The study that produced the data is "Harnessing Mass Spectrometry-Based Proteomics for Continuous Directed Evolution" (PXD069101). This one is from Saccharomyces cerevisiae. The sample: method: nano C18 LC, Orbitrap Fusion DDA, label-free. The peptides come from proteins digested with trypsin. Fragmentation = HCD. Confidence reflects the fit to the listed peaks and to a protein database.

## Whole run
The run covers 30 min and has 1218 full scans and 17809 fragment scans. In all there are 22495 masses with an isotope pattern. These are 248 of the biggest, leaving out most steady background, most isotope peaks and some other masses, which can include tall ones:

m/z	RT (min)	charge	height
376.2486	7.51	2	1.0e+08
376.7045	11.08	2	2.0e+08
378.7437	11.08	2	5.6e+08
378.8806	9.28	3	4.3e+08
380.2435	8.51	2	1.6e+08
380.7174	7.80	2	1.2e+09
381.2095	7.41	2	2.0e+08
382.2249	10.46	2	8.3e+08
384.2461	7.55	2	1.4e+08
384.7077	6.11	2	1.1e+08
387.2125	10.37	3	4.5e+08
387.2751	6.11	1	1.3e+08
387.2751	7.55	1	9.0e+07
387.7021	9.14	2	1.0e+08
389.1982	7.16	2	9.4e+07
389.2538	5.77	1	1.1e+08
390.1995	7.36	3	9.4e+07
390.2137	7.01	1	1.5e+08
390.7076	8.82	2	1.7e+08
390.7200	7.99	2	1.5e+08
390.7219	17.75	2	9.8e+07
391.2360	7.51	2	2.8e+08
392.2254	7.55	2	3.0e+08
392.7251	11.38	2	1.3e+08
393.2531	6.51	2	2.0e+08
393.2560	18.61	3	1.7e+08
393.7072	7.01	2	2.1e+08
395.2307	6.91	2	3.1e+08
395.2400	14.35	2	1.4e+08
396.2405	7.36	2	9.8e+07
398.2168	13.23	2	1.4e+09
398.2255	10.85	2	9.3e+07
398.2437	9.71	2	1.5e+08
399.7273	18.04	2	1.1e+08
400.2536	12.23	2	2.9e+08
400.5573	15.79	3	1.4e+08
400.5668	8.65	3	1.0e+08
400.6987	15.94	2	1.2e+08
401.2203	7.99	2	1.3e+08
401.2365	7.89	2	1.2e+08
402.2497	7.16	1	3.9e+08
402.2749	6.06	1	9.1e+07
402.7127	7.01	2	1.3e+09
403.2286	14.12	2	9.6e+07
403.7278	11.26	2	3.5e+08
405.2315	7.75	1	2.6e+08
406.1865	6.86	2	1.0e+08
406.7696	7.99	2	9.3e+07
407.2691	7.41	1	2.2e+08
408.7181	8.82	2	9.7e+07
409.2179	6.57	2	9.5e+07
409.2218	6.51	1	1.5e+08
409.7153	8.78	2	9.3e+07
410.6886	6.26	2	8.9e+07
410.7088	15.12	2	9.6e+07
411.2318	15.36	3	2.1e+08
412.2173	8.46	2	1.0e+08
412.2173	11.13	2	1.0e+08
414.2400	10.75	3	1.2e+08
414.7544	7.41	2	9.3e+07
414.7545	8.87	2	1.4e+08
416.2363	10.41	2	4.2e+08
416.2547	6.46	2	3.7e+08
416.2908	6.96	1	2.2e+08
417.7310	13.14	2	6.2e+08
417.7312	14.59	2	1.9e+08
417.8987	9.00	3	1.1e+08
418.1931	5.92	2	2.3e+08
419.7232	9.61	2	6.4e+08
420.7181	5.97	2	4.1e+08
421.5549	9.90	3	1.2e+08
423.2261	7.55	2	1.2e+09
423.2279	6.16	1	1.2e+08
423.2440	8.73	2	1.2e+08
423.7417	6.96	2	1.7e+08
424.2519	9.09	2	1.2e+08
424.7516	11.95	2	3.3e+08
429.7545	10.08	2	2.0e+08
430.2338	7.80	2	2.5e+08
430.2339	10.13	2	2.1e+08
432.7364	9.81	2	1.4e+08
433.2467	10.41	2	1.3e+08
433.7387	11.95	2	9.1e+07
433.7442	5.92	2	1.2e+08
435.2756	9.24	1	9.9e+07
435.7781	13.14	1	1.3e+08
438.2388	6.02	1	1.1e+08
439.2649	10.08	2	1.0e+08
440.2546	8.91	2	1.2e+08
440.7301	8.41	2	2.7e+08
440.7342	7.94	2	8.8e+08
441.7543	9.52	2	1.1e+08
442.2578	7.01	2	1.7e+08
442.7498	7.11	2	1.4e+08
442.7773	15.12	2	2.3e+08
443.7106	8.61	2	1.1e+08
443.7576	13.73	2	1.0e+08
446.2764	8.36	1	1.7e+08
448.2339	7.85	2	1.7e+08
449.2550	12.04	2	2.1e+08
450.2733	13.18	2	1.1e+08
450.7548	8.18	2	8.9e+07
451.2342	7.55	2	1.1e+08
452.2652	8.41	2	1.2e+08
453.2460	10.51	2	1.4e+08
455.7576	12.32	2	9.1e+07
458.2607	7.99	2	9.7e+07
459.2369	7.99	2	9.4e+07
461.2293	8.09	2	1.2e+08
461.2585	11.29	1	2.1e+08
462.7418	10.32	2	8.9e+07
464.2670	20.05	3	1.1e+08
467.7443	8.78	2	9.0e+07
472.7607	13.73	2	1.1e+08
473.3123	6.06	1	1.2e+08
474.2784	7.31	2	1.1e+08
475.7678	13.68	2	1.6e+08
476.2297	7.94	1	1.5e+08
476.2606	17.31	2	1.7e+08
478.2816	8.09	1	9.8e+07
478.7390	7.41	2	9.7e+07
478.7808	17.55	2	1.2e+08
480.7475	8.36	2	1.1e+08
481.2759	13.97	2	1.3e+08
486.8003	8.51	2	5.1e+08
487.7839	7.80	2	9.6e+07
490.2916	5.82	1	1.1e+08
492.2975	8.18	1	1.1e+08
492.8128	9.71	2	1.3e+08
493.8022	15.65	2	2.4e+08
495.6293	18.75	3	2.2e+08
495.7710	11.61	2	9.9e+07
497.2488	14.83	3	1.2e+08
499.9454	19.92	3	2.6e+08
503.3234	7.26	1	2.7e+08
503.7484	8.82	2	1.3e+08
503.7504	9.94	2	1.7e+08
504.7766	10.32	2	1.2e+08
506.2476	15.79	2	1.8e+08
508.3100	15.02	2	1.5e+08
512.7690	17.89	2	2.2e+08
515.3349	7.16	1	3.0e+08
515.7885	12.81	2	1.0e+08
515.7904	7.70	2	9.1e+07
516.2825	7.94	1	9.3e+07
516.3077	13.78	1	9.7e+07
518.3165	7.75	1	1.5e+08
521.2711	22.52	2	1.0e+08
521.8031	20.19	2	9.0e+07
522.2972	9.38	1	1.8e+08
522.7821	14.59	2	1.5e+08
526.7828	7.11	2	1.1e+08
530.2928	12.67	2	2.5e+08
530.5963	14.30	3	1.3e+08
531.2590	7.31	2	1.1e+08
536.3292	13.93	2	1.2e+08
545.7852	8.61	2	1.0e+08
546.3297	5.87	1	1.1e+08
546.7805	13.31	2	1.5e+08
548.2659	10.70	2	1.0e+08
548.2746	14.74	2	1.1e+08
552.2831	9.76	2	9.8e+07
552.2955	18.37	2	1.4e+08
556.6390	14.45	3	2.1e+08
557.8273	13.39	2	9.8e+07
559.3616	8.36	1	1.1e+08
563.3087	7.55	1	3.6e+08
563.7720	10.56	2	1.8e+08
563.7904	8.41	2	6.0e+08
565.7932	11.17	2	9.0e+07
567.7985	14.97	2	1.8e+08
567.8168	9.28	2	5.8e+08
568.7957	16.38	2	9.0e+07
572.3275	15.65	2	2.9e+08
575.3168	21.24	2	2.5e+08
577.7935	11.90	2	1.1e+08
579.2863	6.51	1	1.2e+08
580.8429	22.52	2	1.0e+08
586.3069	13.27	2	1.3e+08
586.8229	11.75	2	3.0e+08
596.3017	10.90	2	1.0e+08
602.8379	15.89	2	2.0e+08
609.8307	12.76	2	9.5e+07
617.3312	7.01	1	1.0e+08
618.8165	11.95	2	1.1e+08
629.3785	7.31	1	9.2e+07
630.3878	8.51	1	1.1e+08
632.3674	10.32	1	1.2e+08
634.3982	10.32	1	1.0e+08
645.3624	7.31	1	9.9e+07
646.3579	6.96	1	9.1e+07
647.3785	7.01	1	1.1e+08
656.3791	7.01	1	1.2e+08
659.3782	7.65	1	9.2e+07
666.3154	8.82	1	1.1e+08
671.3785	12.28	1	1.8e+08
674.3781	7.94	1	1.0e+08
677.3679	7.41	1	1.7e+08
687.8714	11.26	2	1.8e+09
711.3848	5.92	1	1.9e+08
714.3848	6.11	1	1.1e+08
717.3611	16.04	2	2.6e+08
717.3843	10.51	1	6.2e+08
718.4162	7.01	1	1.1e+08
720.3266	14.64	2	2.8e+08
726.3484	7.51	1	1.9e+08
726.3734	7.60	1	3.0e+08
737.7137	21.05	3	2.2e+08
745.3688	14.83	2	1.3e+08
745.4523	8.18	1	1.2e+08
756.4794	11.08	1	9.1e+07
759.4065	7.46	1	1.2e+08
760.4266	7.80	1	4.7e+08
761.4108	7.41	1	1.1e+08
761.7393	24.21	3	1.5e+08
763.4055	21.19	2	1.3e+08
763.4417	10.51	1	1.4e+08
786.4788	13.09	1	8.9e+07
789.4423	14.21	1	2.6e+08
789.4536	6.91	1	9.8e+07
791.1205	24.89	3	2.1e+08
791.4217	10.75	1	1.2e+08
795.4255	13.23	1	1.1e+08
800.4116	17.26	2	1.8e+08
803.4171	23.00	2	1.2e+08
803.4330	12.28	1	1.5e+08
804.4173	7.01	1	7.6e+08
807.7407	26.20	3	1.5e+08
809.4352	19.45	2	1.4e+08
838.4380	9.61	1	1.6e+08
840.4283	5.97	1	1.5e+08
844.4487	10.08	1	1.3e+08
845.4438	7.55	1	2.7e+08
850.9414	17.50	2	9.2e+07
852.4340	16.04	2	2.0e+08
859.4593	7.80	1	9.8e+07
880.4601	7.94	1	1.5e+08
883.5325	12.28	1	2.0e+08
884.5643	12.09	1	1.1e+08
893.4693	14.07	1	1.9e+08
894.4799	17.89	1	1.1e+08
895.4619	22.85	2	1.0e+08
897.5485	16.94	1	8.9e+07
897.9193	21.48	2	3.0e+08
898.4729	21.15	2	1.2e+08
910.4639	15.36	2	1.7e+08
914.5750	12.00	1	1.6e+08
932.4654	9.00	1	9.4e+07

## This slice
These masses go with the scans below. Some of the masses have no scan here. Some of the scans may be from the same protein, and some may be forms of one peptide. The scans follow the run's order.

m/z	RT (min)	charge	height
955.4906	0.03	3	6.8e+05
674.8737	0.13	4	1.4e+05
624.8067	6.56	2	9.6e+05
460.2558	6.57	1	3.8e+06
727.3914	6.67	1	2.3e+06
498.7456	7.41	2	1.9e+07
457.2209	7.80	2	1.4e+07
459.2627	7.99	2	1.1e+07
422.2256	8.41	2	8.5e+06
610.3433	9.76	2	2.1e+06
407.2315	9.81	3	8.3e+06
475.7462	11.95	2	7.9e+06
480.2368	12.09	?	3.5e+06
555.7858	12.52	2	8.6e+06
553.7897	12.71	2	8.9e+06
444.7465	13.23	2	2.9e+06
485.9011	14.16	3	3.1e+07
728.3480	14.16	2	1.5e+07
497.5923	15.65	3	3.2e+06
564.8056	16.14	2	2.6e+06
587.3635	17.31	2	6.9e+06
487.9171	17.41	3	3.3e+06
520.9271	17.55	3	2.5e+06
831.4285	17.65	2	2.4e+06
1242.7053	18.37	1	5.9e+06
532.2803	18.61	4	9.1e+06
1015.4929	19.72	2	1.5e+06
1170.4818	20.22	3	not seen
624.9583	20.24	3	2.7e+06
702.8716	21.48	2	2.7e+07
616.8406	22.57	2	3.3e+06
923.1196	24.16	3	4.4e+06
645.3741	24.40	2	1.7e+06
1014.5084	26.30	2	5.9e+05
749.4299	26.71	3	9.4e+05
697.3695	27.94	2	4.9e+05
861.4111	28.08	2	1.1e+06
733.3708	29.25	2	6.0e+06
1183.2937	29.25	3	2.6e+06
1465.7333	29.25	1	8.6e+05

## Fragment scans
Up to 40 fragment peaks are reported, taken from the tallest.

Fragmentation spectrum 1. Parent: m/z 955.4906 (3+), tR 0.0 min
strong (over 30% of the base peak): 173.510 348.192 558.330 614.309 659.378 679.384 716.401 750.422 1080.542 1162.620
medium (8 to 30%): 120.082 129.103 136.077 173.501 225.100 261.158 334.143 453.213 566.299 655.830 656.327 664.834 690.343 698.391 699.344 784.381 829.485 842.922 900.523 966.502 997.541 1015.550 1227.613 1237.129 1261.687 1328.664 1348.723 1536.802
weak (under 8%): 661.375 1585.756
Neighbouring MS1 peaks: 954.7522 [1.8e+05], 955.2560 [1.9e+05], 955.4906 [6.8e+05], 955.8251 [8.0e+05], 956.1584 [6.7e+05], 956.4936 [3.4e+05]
Marked peaks: 558.330 is y5, 716.401 is y7, 1162.620 is y11, 679.384 is b6, 614.309 is b11^2, 750.422 is b7, 1080.542 is b10, 348.192 is y3, 659.378 is y6, 829.485 is y8, 566.299 is b5, 1015.550 is y10, 1227.613 is b11, 120.082 is Imm-F, 664.834 is b12^2, 900.523 is y9, 1328.664 is b12, 129.103 is y1-18, 698.391 is y7-18, 966.502 is b9, 1261.687 is y12, 453.213 is b4, 699.344 is b13-18^2, 1536.802 is y15, 261.158 is y2, 1348.723 is y13, 656.327 is b12-17^2, 655.830 is b12-18^2, 997.541 is y10-18, 225.100 is b2, 842.922 is b16-18^2, 334.143 is internal-FDA, 1585.756 is b15-18, 661.375 is b6-18
Proposed peptide: HSIDLIASENFTSTSVFDALGTPLSNK [confident, 99%]
Protein: Serine hydroxymethyltransferase, cytosolic (SHM2, P37291)

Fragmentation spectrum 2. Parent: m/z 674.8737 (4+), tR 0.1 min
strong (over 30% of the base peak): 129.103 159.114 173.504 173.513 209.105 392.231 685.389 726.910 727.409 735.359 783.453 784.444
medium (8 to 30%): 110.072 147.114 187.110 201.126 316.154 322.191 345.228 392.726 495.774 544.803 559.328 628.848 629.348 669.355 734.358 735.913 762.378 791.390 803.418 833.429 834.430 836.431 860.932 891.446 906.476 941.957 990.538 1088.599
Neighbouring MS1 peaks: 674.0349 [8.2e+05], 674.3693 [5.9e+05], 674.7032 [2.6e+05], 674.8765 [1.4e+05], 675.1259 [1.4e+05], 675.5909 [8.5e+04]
Marked peaks: 784.444 is y7, 783.453 is b14-18^2, 727.409 is b13-17^2, 726.910 is b13-18^2, 685.389 is b12^2, 209.105 is b2, 392.726 is y7^2, 629.348 is b11^2 13C, 735.913 is b13^2, 322.191 is b3, 110.072 is Imm-H, 628.848 is b11^2, 559.328 is y5, 345.228 is y3
Proposed peptide: AHLIELNQHSIITINSQPQVN(+0.98)GIR [fairly confident, 85%]
Protein: Methylenetetrahydrofolate reductase 2 (MET13, P53128)

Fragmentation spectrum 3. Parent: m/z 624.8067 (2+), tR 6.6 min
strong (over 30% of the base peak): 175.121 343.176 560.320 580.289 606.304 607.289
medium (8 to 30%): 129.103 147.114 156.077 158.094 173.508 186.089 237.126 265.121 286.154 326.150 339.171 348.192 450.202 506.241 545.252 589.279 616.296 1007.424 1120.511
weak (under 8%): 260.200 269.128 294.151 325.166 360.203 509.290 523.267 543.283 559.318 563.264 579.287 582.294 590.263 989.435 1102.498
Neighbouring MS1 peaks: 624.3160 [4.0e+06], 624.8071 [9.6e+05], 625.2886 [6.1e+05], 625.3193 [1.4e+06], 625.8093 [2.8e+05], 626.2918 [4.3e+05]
Marked peaks: 129.103 is y1-18, 147.114 is y1, 616.296 is prec-17^2, 1120.511 is y9, 1007.424 is y8, 1102.498 is b9
Proposed peptide: KLEDDDEEKK [fairly confident, 90%]
Protein: Nucleolar protein 56 (NOP56, Q12460)

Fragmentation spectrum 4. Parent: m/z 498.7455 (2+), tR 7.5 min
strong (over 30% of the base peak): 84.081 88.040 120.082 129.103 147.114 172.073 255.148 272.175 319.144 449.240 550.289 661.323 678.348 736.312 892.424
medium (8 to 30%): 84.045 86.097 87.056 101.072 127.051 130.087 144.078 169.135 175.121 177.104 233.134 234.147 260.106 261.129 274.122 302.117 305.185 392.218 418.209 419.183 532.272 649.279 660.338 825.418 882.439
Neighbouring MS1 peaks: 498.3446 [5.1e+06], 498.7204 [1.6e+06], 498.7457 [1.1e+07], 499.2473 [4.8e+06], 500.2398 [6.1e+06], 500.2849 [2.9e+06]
Marked peaks: 120.082 is Imm-F, 550.289 is y6, 172.073 is b2, 661.323 is y7-17, 129.103 is y1-18, 319.144 is b3, 678.348 is y7, 449.240 is y5, 84.081 is Imm-K-17, 147.114 is y1, 234.147 is y2, 144.078 is a2, 101.072 is Imm-Q, 87.056 is a1, 660.338 is y7-18, 302.117 is b3-17, 825.418 is y8, 305.185 is y3, 84.045 is Imm-Q-17, 130.087 is y1-17, 392.218 is y4, 882.439 is y9
Proposed peptide: NGFQTGSASK [confident, 99%]
Protein: Large ribosomal subunit protein eL37A (RPL37A, P49166)

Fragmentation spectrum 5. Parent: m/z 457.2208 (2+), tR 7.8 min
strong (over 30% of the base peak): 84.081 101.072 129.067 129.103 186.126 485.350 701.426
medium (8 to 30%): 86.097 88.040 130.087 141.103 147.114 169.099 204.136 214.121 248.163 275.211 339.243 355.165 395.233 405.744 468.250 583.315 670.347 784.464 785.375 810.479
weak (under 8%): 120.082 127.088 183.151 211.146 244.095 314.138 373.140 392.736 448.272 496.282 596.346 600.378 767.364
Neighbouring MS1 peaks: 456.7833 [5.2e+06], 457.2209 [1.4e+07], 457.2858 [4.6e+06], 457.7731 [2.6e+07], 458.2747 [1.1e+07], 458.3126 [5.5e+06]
Marked peaks: 84.081 is Imm-K-17, 101.072 is a2, 129.103 is y1-18, 129.067 is b2, 147.114 is y1, 785.375 is y7, 88.040 is Imm-D, 248.163 is y2, 670.347 is y6, 130.087 is y1-17, 583.315 is y5, 395.233 is y3, 496.282 is y4, 244.095 is b3, 120.082 is Imm-F, 767.364 is y7-18
Proposed peptide: GADSSTFTK [confident, 99%]
Protein: Uncharacterized protein YLR179C (YLR179C, Q06252)

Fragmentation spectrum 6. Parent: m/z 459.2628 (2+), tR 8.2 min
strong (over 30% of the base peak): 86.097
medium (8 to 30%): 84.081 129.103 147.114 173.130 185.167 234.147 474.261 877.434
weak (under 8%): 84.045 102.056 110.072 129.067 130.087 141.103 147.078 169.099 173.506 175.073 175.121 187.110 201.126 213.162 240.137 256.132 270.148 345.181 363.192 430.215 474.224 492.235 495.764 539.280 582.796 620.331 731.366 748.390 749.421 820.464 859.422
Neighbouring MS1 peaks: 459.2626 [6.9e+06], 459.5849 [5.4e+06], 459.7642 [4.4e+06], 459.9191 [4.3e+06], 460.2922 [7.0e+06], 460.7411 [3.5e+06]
Marked peaks: 129.103 is y1-18, 84.081 is Imm-K-17, 147.114 is y1, 474.261 is y4, 141.103 is a2, 169.099 is b2, 130.087 is y1-17, 102.056 is Imm-E, 820.464 is y7, 749.421 is y6, 84.045 is Imm-E-18
Proposed peptide: PAFKPTEK [leaning, 80%]
Protein: Large ribosomal subunit protein uL18 (RPL5, P26321), if the peptide is right

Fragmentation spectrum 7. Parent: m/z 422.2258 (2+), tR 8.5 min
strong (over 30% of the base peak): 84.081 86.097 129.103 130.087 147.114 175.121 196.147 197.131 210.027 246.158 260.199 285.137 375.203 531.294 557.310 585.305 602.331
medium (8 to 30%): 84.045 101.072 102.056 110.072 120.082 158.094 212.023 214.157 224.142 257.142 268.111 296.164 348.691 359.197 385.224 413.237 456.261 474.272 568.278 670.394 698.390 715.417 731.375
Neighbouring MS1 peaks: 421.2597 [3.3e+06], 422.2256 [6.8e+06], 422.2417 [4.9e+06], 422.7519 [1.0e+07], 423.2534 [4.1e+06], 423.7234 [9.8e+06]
Marked peaks: 129.103 is y1-18, 147.114 is y1, 84.081 is Imm-K-17, 130.087 is y1-17, 285.137 is b2, 359.197 is y3, 120.082 is Imm-F, 110.072 is Imm-H, 348.691 is y6^2, 257.142 is a2
Proposed peptide: FHVTPDK [fairly confident, 90%]
Protein: Serine hydroxymethyltransferase, cytosolic (SHM2, P37291)

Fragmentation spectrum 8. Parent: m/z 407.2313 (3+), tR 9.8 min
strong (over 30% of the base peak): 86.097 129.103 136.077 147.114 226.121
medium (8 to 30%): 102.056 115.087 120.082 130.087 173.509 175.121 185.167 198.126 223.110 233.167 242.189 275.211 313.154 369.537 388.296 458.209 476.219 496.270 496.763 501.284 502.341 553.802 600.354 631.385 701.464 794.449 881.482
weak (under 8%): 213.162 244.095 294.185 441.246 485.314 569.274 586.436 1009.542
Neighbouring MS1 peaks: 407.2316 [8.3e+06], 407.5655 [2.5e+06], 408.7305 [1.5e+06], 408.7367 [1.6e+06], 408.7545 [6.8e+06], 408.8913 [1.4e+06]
Marked peaks: 86.097 is Imm-L/I, 129.103 is y1-18, 147.114 is y1, 136.077 is Imm-Y, 226.121 is internal-PQ, 275.211 is y2, 881.482 is y7, 130.087 is y1-17, 313.154 is internal-PQS, 369.537 is y9^3, 388.296 is y3, 102.056 is Imm-E, 496.763 is y8-17^2, 502.341 is y4, 496.270 is y8-18^2, 198.126 is internal-PQ-28, 242.189 is internal-LK, 631.385 is y5, 476.219 is internal-PQSY, 553.802 is y9^2, 794.449 is y6, 244.095 is internal-EN, 485.314 is y4-17, 441.246 is y7^2, 1009.542 is y8
Proposed peptide: IPQSYENLKK [confident, 99%]
Protein: Protein HRI1 (HRI1, Q05905)

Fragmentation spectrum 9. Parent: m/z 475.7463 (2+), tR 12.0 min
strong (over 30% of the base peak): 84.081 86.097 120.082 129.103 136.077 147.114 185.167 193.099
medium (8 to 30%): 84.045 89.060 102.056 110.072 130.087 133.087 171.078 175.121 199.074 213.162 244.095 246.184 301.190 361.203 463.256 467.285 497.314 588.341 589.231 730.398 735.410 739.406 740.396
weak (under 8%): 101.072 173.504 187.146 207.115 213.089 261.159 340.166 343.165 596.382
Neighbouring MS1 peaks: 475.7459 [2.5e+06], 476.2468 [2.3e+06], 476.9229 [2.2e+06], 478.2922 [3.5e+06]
Marked peaks: nothing assigned
Proposed peptide: unidentified

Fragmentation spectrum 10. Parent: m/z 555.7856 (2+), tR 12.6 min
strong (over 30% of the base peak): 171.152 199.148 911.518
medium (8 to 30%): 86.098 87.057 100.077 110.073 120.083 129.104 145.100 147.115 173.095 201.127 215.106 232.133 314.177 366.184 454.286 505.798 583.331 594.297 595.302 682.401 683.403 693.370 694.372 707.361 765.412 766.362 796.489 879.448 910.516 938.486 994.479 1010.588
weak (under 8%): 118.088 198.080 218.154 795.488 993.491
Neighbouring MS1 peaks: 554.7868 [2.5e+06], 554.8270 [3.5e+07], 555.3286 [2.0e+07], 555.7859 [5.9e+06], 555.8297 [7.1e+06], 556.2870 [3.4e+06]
Marked peaks: nothing assigned
Proposed peptide: no reliable match

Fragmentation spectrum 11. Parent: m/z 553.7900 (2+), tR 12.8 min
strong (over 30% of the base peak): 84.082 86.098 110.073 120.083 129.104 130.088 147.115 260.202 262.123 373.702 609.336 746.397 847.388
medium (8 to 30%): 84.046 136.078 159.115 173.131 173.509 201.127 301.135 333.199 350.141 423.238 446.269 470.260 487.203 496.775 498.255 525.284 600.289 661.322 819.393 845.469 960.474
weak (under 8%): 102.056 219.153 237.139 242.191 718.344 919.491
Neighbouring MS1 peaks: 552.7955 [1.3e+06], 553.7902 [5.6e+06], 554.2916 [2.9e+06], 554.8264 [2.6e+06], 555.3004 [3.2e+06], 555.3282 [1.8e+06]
Marked peaks: 120.083 is Imm-F, 86.098 is Imm-L/I, 746.397 is y6, 147.115 is y1, 129.104 is y1-18, 260.202 is y2, 262.123 is b3, 847.388 is b8, 609.336 is y5, 130.088 is y1-17, 373.702 is y6^2, 84.082 is Imm-K-17, 110.073 is Imm-H, 446.269 is y4, 498.255 is b5, 136.078 is Imm-Y, 487.203 is internal-HYGE, 845.469 is y7, 423.238 is y7^2, 470.260 is a5, 661.322 is b6, 960.474 is b9, 496.775 is y8^2, 350.141 is internal-YGE, 301.135 is internal-HY, 525.284 is y9^2, 84.046 is Imm-E-18, 819.393 is a8, 718.344 is b7, 237.139 is internal-VH, 102.056 is Imm-E, 242.191 is y2-18
Proposed peptide: GGFVHYGEIK [confident, 99%]
Protein: Large ribosomal subunit protein uL3 (RPL3, P14126)

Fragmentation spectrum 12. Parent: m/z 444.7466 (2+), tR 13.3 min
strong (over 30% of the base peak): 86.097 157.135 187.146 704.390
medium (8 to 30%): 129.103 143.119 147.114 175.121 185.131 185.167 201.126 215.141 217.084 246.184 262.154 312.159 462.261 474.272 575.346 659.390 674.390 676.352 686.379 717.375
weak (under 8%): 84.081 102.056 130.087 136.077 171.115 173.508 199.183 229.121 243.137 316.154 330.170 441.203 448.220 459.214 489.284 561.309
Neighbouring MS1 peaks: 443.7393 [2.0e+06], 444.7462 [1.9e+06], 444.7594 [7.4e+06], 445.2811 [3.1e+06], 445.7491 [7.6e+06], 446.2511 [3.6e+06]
Marked peaks: 86.097 is Imm-L/I, 575.346 is y5, 462.261 is y4, 147.114 is y1, 129.103 is y1-18, 686.379 is y6-17, 84.081 is Imm-K-17, 130.087 is y1-17
Proposed peptide: GQQIDSLK [leaning, 70%]
Protein: Nucleoporin NIC96 (NIC96, P34077), if the peptide is right

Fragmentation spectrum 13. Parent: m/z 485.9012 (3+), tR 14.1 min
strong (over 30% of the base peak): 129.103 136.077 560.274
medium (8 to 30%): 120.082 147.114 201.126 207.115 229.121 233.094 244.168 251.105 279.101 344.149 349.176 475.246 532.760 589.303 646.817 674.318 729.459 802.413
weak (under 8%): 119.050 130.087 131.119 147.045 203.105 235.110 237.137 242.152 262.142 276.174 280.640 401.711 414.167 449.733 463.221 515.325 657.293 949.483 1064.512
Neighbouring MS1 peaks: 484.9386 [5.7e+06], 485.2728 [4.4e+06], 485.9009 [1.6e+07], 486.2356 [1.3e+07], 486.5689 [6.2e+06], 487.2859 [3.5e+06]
Marked peaks: 136.077 is Imm-Y, 560.274 is y5, 129.103 is y1-18, 201.126 is internal-DL-28, 674.318 is y6, 251.105 is a2, 279.101 is b2, 120.082 is Imm-F, 475.246 is y8^2, 229.121 is internal-DL, 646.817 is y11^2, 532.760 is y9^2, 802.413 is y7, 147.114 is y1, 344.149 is internal-DLD, 589.303 is y10^2, 349.176 is y3, 276.174 is internal-FK, 463.221 is y4, 401.711 is y7^2, 130.087 is y1-17, 949.483 is y8, 414.167 is internal-PNSD, 1064.512 is y9, 262.142 is y2, 280.640 is y5^2, 657.293 is y6-17
Proposed peptide: YDLDFKNPNSDK [confident, 99%]
Protein: Enolase 1 (ENO1, P00924)

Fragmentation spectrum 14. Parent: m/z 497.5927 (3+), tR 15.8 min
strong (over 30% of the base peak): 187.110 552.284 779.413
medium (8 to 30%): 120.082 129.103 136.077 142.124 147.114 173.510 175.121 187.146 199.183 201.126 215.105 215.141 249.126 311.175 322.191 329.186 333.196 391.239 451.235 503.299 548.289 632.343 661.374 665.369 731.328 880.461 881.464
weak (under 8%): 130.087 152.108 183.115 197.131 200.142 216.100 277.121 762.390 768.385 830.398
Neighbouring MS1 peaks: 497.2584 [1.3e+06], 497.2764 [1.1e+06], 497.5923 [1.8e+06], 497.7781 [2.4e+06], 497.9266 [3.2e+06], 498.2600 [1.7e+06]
Marked peaks: 731.328 is b7, 661.374 is y5, 548.289 is y4, 129.103 is y1-18, 147.114 is y1, 333.196 is y2, 130.087 is y1-17, 830.398 is b8
Proposed peptide: KVDEGSDVLNTWK [fairly confident, 90%]
Protein: Serine hydroxymethyltransferase, cytosolic (SHM2, P37291)

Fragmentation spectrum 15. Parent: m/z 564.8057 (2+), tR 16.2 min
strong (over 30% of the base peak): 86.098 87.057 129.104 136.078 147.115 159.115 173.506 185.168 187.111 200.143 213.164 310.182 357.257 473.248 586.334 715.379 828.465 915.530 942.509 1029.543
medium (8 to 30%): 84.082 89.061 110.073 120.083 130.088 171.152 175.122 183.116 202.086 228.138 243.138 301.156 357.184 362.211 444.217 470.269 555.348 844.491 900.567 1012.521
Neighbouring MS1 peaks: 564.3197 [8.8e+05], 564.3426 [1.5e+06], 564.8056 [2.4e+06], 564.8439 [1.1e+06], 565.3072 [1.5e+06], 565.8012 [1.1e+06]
Marked peaks: 86.098 is Imm-L/I, 1029.543 is y8, 159.115 is a2, 473.248 is y3, 715.379 is y5, 942.509 is y7, 129.104 is y1-18, 147.115 is y1, 187.111 is b2, 310.182 is y2, 586.334 is y4, 200.143 is internal-NL-28, 87.057 is Imm-N, 136.078 is Imm-Y, 828.465 is y6, 228.138 is internal-NL, 130.088 is y1-17, 84.082 is Imm-K-17, 301.156 is b3, 243.138 is internal-LE, 444.217 is internal-SNLE, 202.086 is internal-SN, 357.184 is internal-NLE, 1012.521 is y8-17, 470.269 is internal-NLEI
Proposed peptide: VSNLEIYYK [confident, 99%]
Protein: Clathrin heavy chain (CHC1, P22137)

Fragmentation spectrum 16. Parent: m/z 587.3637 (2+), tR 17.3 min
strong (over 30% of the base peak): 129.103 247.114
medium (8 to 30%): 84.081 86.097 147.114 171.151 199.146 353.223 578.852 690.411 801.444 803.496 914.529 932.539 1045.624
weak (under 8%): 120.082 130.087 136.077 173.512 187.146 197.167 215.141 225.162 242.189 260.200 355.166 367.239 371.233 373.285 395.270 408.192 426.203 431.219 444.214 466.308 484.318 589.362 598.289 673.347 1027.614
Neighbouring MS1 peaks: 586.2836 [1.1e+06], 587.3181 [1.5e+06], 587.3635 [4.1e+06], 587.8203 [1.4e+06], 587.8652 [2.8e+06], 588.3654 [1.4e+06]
Marked peaks: 129.103 is y1-18, 932.539 is y8, 84.081 is Imm-K-17, 86.097 is Imm-L/I, 147.114 is y1, 1045.624 is y9, 914.529 is b8, 801.444 is b7, 690.411 is y6, 353.223 is b3-18, 803.496 is y7, 578.852 is prec-17^2, 484.318 is b4, 371.233 is b3, 260.200 is y2, 130.087 is y1-17, 187.146 is internal-IT-28, 242.189 is b2, 466.308 is b4-18, 373.285 is y3, 215.141 is internal-IT, 431.219 is internal-ITTD, 1027.614 is b9, 225.162 is b2-17, 589.362 is y5
Proposed peptide: KLEITTDLIK [confident, 99%]
Protein: Dethiobiotin synthetase (BIO4, P53630)

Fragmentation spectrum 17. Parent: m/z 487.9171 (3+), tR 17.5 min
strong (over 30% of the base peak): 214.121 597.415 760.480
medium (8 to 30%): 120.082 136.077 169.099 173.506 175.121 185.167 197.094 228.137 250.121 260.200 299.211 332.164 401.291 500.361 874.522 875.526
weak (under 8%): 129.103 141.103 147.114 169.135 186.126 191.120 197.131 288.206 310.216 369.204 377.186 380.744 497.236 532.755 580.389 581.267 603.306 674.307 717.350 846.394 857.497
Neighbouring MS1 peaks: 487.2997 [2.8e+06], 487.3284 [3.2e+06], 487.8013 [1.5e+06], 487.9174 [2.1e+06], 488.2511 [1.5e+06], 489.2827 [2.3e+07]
Marked peaks: 175.121 is y1, 120.082 is Imm-F, 717.350 is y6, 846.394 is y7, 369.204 is y3, 532.755 is y9^2, 603.306 is y5, 497.236 is y8^2
Proposed peptide: QGIVAFENSFHGR [fairly confident, 90%]
Protein: Acetylornithine aminotransferase, mitochondrial (ARG8, P18544)

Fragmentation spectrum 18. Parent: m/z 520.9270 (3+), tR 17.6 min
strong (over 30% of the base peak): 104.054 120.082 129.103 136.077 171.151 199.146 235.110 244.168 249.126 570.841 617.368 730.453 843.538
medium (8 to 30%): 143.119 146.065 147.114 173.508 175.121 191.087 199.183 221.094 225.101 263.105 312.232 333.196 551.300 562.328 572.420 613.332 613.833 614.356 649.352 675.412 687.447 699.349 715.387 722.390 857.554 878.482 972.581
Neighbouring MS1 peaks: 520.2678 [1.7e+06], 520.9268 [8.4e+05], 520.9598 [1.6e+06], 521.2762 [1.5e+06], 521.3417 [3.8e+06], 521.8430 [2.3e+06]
Marked peaks: nothing assigned
Proposed peptide: not identified

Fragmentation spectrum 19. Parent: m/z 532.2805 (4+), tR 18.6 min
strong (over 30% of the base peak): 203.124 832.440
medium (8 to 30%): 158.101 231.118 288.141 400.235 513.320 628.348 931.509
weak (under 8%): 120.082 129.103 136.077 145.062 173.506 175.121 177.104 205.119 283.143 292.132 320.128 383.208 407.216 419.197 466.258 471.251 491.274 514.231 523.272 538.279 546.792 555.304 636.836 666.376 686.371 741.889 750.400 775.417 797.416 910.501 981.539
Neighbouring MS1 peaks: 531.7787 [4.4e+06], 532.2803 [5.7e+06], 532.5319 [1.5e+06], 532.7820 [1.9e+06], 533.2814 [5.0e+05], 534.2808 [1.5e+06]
Marked peaks: 538.279 is y4, 136.077 is Imm-Y, 636.836 is y10^2, 686.371 is y11^2, 175.121 is y1, 797.416 is y6, 491.274 is y8^2, 546.792 is y9-17^2, 981.539 is y8, 145.062 is b2, 741.889 is y12-17^2, 750.400 is y12^2, 666.376 is y5, 514.231 is b6, 910.501 is y7, 555.304 is y9^2
Proposed peptide: SGSPANLQVYQAIMKPHER [fairly confident, 90%]
Protein: Serine hydroxymethyltransferase, cytosolic (SHM2, P37291)

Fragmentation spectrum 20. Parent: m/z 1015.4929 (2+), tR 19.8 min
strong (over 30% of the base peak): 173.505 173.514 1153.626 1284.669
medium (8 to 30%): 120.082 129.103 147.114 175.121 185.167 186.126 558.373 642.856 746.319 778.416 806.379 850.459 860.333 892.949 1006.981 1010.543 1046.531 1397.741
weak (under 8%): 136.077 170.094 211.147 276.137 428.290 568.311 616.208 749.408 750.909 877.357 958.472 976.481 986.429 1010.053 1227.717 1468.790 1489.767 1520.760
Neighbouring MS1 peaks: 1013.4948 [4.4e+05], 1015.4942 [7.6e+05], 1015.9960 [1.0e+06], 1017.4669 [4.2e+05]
Marked peaks: 1284.669 is y11, 1153.626 is y10, 175.121 is y1, 892.949 is y17^2, 1006.981 is prec-17^2, 1397.741 is y12, 778.416 is y14^2, 746.319 is b8, 860.333 is b9-17, 1468.790 is y13, 958.472 is y18^2, 616.208 is b7-17, 877.357 is b9, 568.311 is y10-18^2
Proposed peptide: NMGGDSAIMHPSQMVISVR [fairly confident, 90%]
Protein: Clathrin heavy chain (CHC1, P22137)

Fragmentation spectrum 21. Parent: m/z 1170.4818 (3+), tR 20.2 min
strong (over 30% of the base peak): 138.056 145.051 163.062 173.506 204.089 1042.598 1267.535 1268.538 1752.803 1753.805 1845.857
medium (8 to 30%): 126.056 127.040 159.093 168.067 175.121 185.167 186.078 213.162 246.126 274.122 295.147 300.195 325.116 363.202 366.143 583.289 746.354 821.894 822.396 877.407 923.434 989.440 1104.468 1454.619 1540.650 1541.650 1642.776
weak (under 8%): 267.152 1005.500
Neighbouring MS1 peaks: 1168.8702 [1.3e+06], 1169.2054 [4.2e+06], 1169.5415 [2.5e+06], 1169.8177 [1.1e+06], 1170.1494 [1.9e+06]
Marked peaks: nothing assigned
Proposed peptide: no confident match

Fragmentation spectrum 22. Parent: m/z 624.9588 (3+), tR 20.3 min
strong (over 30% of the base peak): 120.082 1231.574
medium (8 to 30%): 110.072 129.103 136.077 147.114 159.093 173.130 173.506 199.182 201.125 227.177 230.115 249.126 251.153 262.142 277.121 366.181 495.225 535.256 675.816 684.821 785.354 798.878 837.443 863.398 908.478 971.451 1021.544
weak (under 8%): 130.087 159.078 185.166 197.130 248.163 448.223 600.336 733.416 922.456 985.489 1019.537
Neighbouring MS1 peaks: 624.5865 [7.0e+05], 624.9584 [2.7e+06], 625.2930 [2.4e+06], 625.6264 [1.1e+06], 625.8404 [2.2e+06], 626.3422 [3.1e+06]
Marked peaks: 120.082 is Imm-F, 1231.574 is y10, 249.126 is a2, 110.072 is Imm-H, 136.077 is Imm-Y, 159.093 is Imm-W, 366.181 is internal-DIH, 129.103 is y1-18, 785.354 is y6, 863.398 is y14^2, 798.878 is y13^2, 147.114 is y1, 535.256 is y4, 971.451 is y8, 675.816 is y11-18^2, 684.821 is y11^2, 495.225 is b8^2, 262.142 is y2, 277.121 is b2, 251.153 is internal-IH, 448.223 is y3, 130.087 is y1-17
Proposed peptide: FEDIHPYSVSYSWDK [confident, 99%]
Protein: Heat shock protein homolog SSE1 (SSE1, P32589)

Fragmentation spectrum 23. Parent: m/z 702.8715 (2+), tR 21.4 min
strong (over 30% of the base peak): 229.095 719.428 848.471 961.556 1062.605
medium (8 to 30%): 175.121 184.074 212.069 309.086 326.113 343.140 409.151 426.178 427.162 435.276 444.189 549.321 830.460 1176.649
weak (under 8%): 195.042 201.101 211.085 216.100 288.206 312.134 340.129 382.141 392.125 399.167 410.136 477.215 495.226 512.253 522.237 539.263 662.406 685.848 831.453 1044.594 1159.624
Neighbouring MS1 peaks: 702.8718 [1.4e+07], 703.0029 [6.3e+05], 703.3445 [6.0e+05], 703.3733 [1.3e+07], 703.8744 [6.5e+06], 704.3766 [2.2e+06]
Marked peaks: 848.471 is y7, 719.428 is y6, 961.556 is y8, 229.095 is b2, 1062.605 is y9, 1176.649 is y10, 212.069 is b2-17, 426.178 is b4-18, 549.321 is y4, 444.189 is b4, 175.121 is y1, 427.162 is b4-17, 326.113 is b3-17, 343.140 is b3, 830.460 is y7-18, 435.276 is y3, 1159.624 is y10-17, 662.406 is y5, 288.206 is y2, 216.100 is internal-NT, 539.263 is b5-18, 201.101 is a2, 831.453 is y7-17, 1044.594 is y9-18, 211.085 is b2-18
Proposed peptide: NNNTIEGLNFIR [confident, 99%]
Protein: Protein HRI1 (HRI1, Q05905)

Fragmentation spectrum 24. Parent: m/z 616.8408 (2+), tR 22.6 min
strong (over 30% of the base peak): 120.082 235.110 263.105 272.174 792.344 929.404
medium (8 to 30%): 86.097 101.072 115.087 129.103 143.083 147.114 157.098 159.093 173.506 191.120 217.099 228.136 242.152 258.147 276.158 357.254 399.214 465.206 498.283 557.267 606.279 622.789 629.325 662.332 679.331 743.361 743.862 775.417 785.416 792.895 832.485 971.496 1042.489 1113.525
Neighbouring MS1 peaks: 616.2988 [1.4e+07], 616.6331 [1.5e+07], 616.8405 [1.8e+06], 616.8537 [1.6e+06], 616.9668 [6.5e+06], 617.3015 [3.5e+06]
Marked peaks: 120.082 is Imm-F, 272.174 is y2, 129.103 is a2, 86.097 is Imm-L/I, 242.152 is internal-IAG, 662.332 is y6, 775.417 is y7, 157.098 is b2
Proposed peptide: GVSTLIAGFDPR [tentative, 40%]
Protein: Proteasome subunit alpha type-4 (PRE6, P40303), if the peptide is right

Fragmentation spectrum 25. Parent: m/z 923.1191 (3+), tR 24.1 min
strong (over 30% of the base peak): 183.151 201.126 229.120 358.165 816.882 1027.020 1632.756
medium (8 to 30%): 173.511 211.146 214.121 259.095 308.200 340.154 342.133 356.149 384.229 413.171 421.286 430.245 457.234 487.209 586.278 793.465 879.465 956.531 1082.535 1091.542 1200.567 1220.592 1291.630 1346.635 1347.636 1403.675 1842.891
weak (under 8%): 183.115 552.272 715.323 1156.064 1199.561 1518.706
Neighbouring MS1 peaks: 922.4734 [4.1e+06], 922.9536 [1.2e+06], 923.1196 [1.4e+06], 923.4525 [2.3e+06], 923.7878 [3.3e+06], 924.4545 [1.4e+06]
Marked peaks: 358.165 is b3, 816.882 is y14^2, 201.126 is a2, 229.120 is b2, 1027.020 is y18^2, 1632.756 is y14, 183.151 is internal-PI-28, 211.146 is internal-PI, 1220.592 is y10, 457.234 is b4, 1291.630 is y11, 1842.891 is y16, 586.278 is b5, 259.095 is internal-EE, 421.286 is internal-PIPL, 413.171 is internal-PEDA, 879.465 is y7, 342.133 is internal-PED, 487.209 is internal-EVEE, 356.149 is internal-EEP, 308.200 is internal-PIP, 1091.542 is y19^2, 340.154 is b3-18, 1082.535 is y19-18^2, 715.323 is b6, 552.272 is internal-PLPED, 1156.064 is y20^2
Proposed peptide: DIEVEEPIPLPEDAPEDAEQEFKK [fairly confident, 90%]
Protein: Heat shock protein homolog SSE1 (SSE1, P32589)

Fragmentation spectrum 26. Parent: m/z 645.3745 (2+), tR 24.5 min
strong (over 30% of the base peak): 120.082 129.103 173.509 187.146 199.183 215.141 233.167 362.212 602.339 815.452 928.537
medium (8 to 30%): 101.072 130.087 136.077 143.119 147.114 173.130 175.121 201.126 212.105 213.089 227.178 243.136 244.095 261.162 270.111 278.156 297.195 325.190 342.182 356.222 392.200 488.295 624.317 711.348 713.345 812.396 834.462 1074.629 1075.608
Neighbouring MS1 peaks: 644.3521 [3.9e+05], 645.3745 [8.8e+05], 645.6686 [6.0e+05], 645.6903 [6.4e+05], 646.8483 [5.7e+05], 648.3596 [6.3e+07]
Marked peaks: 215.141 is b2, 187.146 is a2, 815.452 is y8, 602.339 is y5, 120.082 is Imm-F, 362.212 is b3, 233.167 is internal-LF-28, 928.537 is y9, 129.103 is y1-18, 1075.608 is y10, 147.114 is y1, 261.162 is internal-LF, 278.156 is y2, 130.087 is y1-17, 392.200 is y3, 325.190 is internal-PLN
Proposed peptide: TLFIGGVPLNMK [confident, 99%]
Protein: Protein NRD1 (NRD1, P53617)

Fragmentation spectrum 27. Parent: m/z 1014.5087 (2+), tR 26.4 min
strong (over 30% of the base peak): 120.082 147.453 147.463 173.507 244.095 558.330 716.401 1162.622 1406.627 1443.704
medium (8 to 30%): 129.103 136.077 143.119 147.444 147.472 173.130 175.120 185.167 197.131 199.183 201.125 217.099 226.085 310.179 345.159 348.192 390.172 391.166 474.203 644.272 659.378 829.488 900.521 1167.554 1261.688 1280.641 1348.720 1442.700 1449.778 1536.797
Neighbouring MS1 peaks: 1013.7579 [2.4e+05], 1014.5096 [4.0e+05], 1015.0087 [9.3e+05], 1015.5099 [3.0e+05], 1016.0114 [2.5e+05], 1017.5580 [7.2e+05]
Relative to scan 1, the neutral mass is about 836.45 Da lighter. The peaks in common include scan 1's y6, y7, y8, y9, y11, y12, y13 and y15. Shifted by that mass: that scan's b10 to 244.095 (b2 here), b11 to 391.166 (b3 here).
Marked peaks: 558.330 is y5, 120.082 is Imm-F, 716.401 is y7, 1162.622 is y11, 244.095 is b2, 1536.797 is y15, 348.192 is y3, 474.203 is b4-18, 1348.720 is y13, 391.166 is b3, 1261.688 is y12, 201.125 is internal-LS, 829.488 is y8, 129.103 is y1-18, 226.085 is b2-18, 900.521 is y9, 1449.778 is y14, 659.378 is y6, 173.130 is internal-LS-28
Proposed peptide: ENFTSTSVFDALGTPLSNK [confident, 99%]
Protein: Serine hydroxymethyltransferase, cytosolic (SHM2, P37291)

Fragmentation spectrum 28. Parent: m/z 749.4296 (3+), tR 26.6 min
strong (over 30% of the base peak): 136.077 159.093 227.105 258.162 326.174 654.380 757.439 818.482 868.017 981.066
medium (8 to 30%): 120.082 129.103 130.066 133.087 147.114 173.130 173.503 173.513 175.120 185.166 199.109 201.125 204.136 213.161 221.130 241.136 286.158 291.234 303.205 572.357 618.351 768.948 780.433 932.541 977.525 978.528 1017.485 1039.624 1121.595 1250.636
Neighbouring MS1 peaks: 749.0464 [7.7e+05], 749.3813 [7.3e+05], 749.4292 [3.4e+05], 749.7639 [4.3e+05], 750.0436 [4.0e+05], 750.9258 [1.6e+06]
Marked peaks: 981.066 is y19^2, 258.162 is a2, 654.380 is y19^3, 159.093 is Imm-W, 868.017 is y17^2, 326.174 is internal-VPE, 818.482 is y16^2, 768.948 is y15^2, 204.136 is y2, 286.158 is b2, 129.103 is y1-18, 303.205 is y3, 147.114 is y1, 932.541 is y18^2
Proposed peptide: WVPEVVEEIGSRPPGVLVVGK [fairly confident, 90%]
Protein: Uroporphyrinogen-III C-methyltransferase (MET1, P36150)

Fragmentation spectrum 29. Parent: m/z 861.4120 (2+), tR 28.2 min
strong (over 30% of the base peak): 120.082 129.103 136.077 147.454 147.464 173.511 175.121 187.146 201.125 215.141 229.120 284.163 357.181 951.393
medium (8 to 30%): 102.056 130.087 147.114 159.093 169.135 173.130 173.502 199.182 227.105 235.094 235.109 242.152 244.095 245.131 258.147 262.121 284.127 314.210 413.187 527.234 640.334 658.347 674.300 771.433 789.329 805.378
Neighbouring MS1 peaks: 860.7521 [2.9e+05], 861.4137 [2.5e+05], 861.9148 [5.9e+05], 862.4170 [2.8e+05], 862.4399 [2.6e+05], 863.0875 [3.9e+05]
Marked peaks: 120.082 is Imm-F, 951.393 is y8, 215.141 is b2, 187.146 is a2, 284.163 is b3-18, 159.093 is Imm-W, 771.433 is b7, 640.334 is b6-18, 658.347 is b6, 102.056 is Imm-E
Proposed peptide: ITSIDQLPEWNFDGS [tentative, 60%]
Protein: Glutamine synthetase (GLN1, P32288), if the peptide is right

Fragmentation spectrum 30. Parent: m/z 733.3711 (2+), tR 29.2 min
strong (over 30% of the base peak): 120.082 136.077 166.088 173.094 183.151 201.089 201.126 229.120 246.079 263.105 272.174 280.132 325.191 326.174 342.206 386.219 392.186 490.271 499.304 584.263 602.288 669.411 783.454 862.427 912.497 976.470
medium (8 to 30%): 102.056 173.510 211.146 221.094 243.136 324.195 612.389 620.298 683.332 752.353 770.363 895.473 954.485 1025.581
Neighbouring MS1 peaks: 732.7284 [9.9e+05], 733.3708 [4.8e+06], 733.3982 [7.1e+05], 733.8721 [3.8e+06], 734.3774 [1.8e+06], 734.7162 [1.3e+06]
Marked peaks: 280.132 is y2, 263.105 is y2-17, 229.120 is b2, 201.126 is a2, 325.191 is internal-NPI, 976.470 is b8, 120.082 is Imm-F, 392.186 is internal-LYD, 490.271 is y4, 166.088 is y1, 342.206 is b3, 602.288 is b5-18, 862.427 is b7, 136.077 is Imm-Y, 324.195 is b3-18, 620.298 is b5, 102.056 is a1
Proposed peptide: EVLYDLENPINF [confident, 99%]
Protein: Serine hydroxymethyltransferase, cytosolic (SHM2, P37291)

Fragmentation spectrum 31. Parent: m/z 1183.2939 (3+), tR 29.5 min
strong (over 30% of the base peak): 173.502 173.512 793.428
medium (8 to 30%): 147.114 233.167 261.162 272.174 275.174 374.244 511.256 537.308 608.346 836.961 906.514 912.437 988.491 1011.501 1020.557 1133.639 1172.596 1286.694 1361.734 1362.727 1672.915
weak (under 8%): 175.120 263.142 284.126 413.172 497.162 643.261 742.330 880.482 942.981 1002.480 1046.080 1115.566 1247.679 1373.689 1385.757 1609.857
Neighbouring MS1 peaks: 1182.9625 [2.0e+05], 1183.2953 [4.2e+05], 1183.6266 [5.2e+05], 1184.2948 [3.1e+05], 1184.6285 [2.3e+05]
Marked peaks: nothing assigned
Proposed peptide: not identified

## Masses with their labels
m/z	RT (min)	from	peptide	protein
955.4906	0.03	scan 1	HSIDLIASENFTSTSVFDALGTPLSNK	SHM2
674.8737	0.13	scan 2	AHLIELNQHSIITINSQPQVN(+0.98)GIR	MET13
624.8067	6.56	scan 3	KLEDDDEEKK	NOP56
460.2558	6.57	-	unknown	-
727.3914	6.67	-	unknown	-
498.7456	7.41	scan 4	NGFQTGSASK	RPL37A
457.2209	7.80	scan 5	GADSSTFTK	YLR179C
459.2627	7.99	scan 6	PAFKPTEK (uncertain)	RPL5, if the peptide is right
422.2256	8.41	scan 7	FHVTPDK	SHM2
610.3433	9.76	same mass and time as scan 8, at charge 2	IPQSYENLKK	HRI1
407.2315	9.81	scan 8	IPQSYENLKK	HRI1
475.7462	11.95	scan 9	unknown	-
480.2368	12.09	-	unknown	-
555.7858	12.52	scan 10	unknown	-
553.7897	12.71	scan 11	GGFVHYGEIK	RPL3
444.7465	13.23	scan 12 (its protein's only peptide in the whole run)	GQQIDSLK (uncertain)	NIC96, if the peptide is right (rests on one peptide)
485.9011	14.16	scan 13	YDLDFKNPNSDK	ENO1
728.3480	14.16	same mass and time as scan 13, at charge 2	YDLDFKNPNSDK	ENO1
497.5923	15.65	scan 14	KVDEGSDVLNTWK	SHM2
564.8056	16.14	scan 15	VSNLEIYYK	CHC1
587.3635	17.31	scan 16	KLEITTDLIK	BIO4
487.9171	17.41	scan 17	QGIVAFENSFHGR	ARG8
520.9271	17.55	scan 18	unknown	-
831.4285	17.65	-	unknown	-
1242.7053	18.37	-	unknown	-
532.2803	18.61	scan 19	SGSPANLQVYQAIMKPHER	SHM2
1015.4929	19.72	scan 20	NMGGDSAIMHPSQMVISVR	CHC1
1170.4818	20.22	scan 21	unknown	-
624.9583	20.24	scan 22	FEDIHPYSVSYSWDK	SSE1
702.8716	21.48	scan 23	NNNTIEGLNFIR	HRI1
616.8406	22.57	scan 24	GVSTLIAGFDPR (only a guess)	PRE6, if the peptide is right
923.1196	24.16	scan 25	DIEVEEPIPLPEDAPEDAEQEFKK	SSE1
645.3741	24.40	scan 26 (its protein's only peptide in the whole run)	TLFIGGVPLNMK	NRD1 (rests on one peptide)
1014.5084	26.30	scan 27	ENFTSTSVFDALGTPLSNK	SHM2
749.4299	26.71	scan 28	WVPEVVEEIGSRPPGVLVVGK	MET1
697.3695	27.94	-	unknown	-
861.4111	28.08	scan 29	ITSIDQLPEWNFDGS (uncertain)	GLN1, if the peptide is right
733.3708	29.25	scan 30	EVLYDLENPINF	SHM2
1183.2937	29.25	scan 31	unknown	-
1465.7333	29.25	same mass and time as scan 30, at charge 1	EVLYDLENPINF	SHM2

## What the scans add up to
- Scans 1, 7, 14, 19, 27 and 30: 6 peptides of Serine hydroxymethyltransferase, cytosolic (SHM2, P37291). These scans cover residues 37-63, 95-101, 110-128, 274-285 and 443-455 of its 469 residues.
- Scans 8 and 23: 2 peptides of Protein HRI1 (HRI1, Q05905). These scans cover residues 184-195 and 217-226 of its 244 residues.
- Scans 15 and 20: 2 peptides of Clathrin heavy chain (CHC1, P22137). These scans cover residues 64-82 and 1404-1412 of its 1653 residues.
- Scans 22 and 25: 2 peptides of Heat shock protein homolog SSE1 (SSE1, P32589). These scans cover residues 394-408 and 500-523 of its 693 residues.